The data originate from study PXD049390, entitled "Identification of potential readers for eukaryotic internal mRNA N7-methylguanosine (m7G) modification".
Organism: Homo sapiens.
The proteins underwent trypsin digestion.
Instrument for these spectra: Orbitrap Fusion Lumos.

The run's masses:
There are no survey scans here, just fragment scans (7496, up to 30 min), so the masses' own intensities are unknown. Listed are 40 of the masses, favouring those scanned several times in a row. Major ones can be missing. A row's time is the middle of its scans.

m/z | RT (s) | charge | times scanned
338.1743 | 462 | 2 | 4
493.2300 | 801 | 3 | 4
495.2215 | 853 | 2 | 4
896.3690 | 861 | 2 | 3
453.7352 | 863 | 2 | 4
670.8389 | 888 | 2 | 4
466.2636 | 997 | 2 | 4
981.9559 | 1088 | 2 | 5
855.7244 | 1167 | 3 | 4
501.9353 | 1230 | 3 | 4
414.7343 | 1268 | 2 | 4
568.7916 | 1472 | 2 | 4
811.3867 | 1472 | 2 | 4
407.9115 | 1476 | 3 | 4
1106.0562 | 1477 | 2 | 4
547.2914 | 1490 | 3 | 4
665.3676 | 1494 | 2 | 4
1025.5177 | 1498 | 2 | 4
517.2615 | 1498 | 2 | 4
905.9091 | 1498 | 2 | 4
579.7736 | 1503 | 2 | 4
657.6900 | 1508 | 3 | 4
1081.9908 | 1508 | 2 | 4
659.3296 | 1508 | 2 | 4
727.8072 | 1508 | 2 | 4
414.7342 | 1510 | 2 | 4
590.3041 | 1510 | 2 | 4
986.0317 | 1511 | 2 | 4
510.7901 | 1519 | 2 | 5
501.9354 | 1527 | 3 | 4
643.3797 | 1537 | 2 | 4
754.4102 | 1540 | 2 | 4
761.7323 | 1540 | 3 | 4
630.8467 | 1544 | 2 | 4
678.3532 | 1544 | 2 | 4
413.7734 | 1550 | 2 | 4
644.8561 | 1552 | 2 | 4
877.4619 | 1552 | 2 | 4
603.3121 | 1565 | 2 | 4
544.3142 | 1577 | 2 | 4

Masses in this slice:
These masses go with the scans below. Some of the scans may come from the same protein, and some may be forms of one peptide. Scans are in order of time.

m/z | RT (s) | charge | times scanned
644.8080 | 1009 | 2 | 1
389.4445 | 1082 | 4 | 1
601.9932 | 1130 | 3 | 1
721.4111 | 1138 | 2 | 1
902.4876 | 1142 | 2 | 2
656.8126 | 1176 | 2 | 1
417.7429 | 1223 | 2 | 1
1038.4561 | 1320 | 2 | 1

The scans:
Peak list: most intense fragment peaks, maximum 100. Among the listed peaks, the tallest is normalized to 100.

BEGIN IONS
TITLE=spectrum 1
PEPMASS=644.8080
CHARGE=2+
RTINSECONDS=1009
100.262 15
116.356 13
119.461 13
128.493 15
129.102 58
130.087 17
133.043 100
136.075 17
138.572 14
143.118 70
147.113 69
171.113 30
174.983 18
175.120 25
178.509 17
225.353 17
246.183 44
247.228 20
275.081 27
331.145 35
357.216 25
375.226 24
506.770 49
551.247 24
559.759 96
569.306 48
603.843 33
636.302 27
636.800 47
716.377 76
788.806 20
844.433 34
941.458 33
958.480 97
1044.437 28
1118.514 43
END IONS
Fragment assignments:
- y1, 147.113
- y2, 246.183
- y3, 375.226
- y5, 569.306
- y6, 716.377
- y7, 844.433
- y8, 958.480
- y9, 1118.514
- y9++, 559.759
- b2, 171.113
- b3, 331.145
- y1-H2O, 129.102
- y1-NH3, 130.087
- y3-H2O, 357.216
- y8-NH3, 941.458
- y9-NH3++, 551.247
- a2, 143.118
- precursor-NH3++, 636.302
- internal-C[Carbamidomethyl]N, 275.081
- imm. C(cam), 133.043
Hits:
1. GLC[Carbamidomethyl]NQFGHEVK: 0.99
Source protein: 5'-3' exoribonuclease 2 (XRN2, Q9H0D6)

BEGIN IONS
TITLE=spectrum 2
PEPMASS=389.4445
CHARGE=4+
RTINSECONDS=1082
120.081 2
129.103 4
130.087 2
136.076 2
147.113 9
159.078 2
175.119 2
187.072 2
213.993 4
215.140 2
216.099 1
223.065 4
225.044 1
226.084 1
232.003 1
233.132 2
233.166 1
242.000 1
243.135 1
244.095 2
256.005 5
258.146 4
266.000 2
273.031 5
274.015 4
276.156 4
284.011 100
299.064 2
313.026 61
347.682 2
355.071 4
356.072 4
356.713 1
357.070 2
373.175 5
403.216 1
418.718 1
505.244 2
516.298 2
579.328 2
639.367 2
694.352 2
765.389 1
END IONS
Fragment assignments:
- y1, 175.119
- y4, 579.328
- y5, 694.352
- y5++, 347.682
- y6, 765.389
- y7++, 418.718
- b4, 505.244
- imm. F, 120.081
Hits:
1. NKFDVDAADEKFR: 0.90
Source protein: 5'-3' exoribonuclease 2 (XRN2, Q9H0D6)

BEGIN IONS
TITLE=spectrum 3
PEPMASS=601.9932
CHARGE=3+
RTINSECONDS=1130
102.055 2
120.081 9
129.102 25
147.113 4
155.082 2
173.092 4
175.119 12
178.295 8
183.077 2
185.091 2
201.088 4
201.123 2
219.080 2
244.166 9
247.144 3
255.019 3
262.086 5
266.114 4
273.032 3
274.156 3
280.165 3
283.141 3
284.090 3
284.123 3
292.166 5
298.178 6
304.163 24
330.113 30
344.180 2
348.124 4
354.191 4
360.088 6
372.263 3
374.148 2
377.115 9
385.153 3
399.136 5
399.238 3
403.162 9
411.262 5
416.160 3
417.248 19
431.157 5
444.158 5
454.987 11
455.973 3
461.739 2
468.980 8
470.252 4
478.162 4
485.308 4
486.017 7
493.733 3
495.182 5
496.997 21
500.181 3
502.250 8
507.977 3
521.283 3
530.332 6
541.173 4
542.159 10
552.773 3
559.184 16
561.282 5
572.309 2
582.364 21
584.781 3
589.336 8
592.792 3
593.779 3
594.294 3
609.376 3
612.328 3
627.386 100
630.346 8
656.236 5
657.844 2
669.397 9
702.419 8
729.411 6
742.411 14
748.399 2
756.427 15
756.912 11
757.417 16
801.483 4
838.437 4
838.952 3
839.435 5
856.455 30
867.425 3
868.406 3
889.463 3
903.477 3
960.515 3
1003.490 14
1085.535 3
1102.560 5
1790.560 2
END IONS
Fragment assignments:
- y1, 147.113
- y2, 244.166
- y3, 372.263
- y5, 630.346
- y6, 729.411
- y8, 1003.490
- y8++, 502.250
- y9, 1102.560
- y13++, 756.912
- y14++, 838.437
- b2, 292.166
- b5, 589.336
- b6, 702.419
- b7, 801.483
- y1-H2O, 129.102
- y8-NH3++, 493.733
- y9-NH3, 1085.535
- y13-NH3++, 748.399
- b2-H2O, 274.156
- b5-NH3, 572.309
- imm. E, 102.055
- y13++ isotope, 757.417
Hits:
1. KYPSIIVNC[Carbamidomethyl]VEEKPK: 0.99
Source protein: 5'-3' exoribonuclease 2 (XRN2, Q9H0D6)
Likely interfering peptide: EAM[Oxidation]NDPLLER (2+, m/z 602.29): y1 175.119, b2 201.088, y2 304.163, b3 348.124, y3 417.248, y4 530.332, y5 627.386, y6 742.411, y7 856.455

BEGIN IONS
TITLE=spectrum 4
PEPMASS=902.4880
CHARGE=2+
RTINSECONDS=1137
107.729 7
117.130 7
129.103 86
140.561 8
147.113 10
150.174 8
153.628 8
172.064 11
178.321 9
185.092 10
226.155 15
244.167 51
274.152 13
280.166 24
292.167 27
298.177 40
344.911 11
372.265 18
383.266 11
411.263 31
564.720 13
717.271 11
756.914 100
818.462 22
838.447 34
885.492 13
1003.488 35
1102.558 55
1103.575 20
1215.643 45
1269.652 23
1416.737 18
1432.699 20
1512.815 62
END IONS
The same neutral mass as scan 3, in a different charge state and at about the same time. Shared peaks include scan 3's b2, y1, y2, y3, y8, y9, y13++ and y14++.
Fragment assignments:
- y1, 147.113
- y2, 244.167
- y3, 372.265
- y8, 1003.488
- y9, 1102.558
- y10, 1215.643
- y13, 1512.815
- y13++, 756.914
- y14++, 838.447
- b2, 292.167
- b12, 1432.699
- y1-H2O, 129.103
- y2-H2O, 226.155
- b2-H2O, 274.152
- internal-PS, 185.092
- internal-PSI-H2O, 280.166
- internal-PSI, 298.177
- internal-PSII, 411.263
Hits:
1. KYPSIIVNC[Carbamidomethyl]VEEKPK: 0.99
Source protein: 5'-3' exoribonuclease 2 (XRN2, Q9H0D6)

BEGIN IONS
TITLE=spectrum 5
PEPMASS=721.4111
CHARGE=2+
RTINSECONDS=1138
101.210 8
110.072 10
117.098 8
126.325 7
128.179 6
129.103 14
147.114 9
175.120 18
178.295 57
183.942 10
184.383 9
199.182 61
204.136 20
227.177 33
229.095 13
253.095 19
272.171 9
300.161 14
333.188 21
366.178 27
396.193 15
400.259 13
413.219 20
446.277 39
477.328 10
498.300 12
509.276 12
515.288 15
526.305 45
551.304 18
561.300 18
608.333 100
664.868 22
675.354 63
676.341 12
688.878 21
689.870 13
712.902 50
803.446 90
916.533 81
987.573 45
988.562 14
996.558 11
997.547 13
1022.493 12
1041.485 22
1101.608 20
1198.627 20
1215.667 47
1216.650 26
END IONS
Fragment assignments:
- y1, 175.120
- y3, 333.188
- y4, 446.277
- y5, 561.300
- y6, 675.354
- y7, 803.446
- y8, 916.533
- y9, 987.573
- y10, 1101.608
- y10++, 551.304
- y11, 1215.667
- y11++, 608.333
- y12++, 664.868
- b2, 227.177
- b5, 526.305
- b9, 996.558
- y11-NH3, 1198.627
- b5-NH3, 509.276
- a2, 199.182
- precursor-NH3++, 712.902
- internal-NN, 229.095
- internal-INNA, 413.219
Hits:
1. LINNAIKNDLASR: 0.99
Source protein: AP-2 complex subunit alpha-1 (AP2A1, O95782) (or a close relative)

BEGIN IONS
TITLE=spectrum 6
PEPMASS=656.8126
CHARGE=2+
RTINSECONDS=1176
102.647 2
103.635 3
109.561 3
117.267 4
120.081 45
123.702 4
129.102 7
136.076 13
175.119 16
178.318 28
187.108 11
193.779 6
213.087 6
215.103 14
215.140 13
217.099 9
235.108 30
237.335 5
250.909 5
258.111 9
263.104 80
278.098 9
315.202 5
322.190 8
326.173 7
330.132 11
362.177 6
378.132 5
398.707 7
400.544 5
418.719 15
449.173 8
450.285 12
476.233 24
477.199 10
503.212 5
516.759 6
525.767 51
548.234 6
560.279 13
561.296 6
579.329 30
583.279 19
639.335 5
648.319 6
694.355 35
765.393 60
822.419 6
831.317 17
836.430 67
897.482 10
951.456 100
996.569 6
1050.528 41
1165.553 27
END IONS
Compared with scan 2, the neutral mass is about 242.14 Da lighter. Recurring here: scan 2's y1, y4, y5, y6 and y7++. Moved by the same mass: scan 2's b4 to 263.104 (b2 here).
Fragment assignments:
- y1, 175.119
- y2, 322.190
- y3, 450.285
- y4, 579.329
- y5, 694.355
- y6, 765.393
- y7, 836.430
- y7++, 418.719
- y8, 951.456
- y8++, 476.233
- y9, 1050.528
- y9++, 525.767
- y10, 1165.553
- y10++, 583.279
- b2, 263.104
- b3, 362.177
- b4, 477.199
- b5, 548.234
- y9-H2O++, 516.759
- a2, 235.108
- internal-DV-CO, 187.108
- internal-DV, 215.103
- internal-DAA, 258.111
- internal-DVD, 330.132
- imm. F, 120.081
Hits:
1. FDVDAADEKFR: 0.99
Source protein: 5'-3' exoribonuclease 2 (XRN2, Q9H0D6)

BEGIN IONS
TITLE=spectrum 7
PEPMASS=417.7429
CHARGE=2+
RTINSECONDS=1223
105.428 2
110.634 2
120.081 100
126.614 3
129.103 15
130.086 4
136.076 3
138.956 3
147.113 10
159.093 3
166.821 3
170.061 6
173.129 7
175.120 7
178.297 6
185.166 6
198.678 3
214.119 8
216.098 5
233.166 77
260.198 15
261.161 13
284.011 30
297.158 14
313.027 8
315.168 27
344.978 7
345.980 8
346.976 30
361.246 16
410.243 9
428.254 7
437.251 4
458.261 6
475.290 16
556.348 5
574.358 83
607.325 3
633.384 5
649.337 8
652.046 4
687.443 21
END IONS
Fragment assignments: none
Hits: no confident match

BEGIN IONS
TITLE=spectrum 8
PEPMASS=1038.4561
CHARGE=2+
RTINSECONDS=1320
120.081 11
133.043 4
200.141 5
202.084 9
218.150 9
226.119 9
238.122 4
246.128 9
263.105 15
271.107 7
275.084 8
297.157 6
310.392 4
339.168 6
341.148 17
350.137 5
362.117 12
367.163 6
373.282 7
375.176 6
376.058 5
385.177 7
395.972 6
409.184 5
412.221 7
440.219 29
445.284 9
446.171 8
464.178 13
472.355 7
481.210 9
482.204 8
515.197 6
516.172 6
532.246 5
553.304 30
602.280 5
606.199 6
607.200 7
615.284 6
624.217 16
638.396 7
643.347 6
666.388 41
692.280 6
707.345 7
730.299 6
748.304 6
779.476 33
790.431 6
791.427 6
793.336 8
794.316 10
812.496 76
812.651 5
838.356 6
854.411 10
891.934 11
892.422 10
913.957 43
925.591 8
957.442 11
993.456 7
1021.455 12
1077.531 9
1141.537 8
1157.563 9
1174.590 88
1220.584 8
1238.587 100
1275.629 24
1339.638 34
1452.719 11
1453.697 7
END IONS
Fragment assignments:
- y2, 218.150
- y4, 445.284
- y6, 707.345
- y7, 854.411
- y10, 1141.537
- y11, 1238.587
- y12, 1339.638
- y13, 1452.719
- b2, 263.105
- b3, 350.137
- b4, 464.178
- b5, 624.217
- b7, 838.356
- y2-H2O, 200.141
- y6-CH4SO, 643.347
- y10-CH4SO, 1077.531
- y11-CH4SO, 1174.590
- y11-H2O, 1220.584
- y12-CH4SO, 1275.629
- b4-H2O, 446.171
- b5-H2O, 606.199
- internal-SNC[Carbamidomethyl], 362.117
- internal-C[Carbamidomethyl]IT, 375.176
- internal-PGTE, 385.177
- internal-PGTEF, 532.246
- imm. F, 120.081
- imm. C(cam), 133.043
Hits:
1. FDSNC[Carbamidomethyl]ITPGTEFM[Oxidation]DNLAK: 0.99
Source protein: 5'-3' exoribonuclease 2 (XRN2, Q9H0D6)

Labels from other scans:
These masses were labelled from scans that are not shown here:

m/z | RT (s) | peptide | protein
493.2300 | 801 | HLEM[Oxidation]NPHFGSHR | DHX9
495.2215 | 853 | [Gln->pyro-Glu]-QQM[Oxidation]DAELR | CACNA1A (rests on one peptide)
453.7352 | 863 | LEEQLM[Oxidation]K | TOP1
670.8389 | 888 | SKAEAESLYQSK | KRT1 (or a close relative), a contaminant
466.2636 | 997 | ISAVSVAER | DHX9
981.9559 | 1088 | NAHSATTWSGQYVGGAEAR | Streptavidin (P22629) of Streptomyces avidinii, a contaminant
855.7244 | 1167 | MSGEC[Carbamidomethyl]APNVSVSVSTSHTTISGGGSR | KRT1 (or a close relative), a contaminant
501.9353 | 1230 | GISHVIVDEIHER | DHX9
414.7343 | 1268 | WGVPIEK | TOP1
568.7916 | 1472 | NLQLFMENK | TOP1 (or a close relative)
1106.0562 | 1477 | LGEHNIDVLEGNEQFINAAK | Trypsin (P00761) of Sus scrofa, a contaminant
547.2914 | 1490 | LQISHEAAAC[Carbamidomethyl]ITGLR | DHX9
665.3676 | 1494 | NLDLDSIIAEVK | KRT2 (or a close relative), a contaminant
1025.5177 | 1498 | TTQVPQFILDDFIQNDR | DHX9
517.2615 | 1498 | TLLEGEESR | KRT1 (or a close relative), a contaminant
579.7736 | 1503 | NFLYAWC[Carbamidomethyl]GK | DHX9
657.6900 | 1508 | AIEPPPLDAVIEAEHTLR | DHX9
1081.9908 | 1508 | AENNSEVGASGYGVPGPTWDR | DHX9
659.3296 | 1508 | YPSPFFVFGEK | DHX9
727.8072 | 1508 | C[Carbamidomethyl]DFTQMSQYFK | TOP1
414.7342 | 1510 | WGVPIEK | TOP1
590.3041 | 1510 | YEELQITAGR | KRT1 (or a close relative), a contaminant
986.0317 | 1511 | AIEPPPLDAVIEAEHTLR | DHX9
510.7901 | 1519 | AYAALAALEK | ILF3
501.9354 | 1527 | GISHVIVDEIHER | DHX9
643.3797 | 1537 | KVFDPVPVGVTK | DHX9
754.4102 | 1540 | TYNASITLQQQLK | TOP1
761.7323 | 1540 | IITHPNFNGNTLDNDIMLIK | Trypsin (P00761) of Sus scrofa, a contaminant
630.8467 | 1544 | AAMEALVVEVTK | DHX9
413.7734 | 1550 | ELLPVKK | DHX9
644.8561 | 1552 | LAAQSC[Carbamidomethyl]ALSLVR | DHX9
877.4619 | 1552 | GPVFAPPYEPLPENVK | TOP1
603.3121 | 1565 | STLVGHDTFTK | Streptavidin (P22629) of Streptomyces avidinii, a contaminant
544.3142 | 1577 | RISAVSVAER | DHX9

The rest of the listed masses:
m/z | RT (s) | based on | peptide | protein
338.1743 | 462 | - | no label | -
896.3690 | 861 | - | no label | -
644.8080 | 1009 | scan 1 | GLC[Carbamidomethyl]NQFGHEVK | XRN2
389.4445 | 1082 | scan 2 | NKFDVDAADEKFR | XRN2
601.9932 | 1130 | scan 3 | KYPSIIVNC[Carbamidomethyl]VEEKPK | XRN2
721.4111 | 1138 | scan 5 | LINNAIKNDLASR | AP2A1 (or a close relative)
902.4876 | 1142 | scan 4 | KYPSIIVNC[Carbamidomethyl]VEEKPK | XRN2
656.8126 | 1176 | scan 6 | FDVDAADEKFR | XRN2
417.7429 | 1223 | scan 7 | no label | -
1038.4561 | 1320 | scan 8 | FDSNC[Carbamidomethyl]ITPGTEFM[Oxidation]DNLAK | XRN2
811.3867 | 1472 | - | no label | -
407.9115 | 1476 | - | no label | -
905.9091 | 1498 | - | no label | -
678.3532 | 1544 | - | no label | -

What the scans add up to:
- Scans 1, 2, 3, 4, 6 and 8: 5 peptides of 5'-3' exoribonuclease 2 (XRN2, Q9H0D6). These scans cover residues 13-27, 155-172, 264-274 and 523-535 of its 950 residues.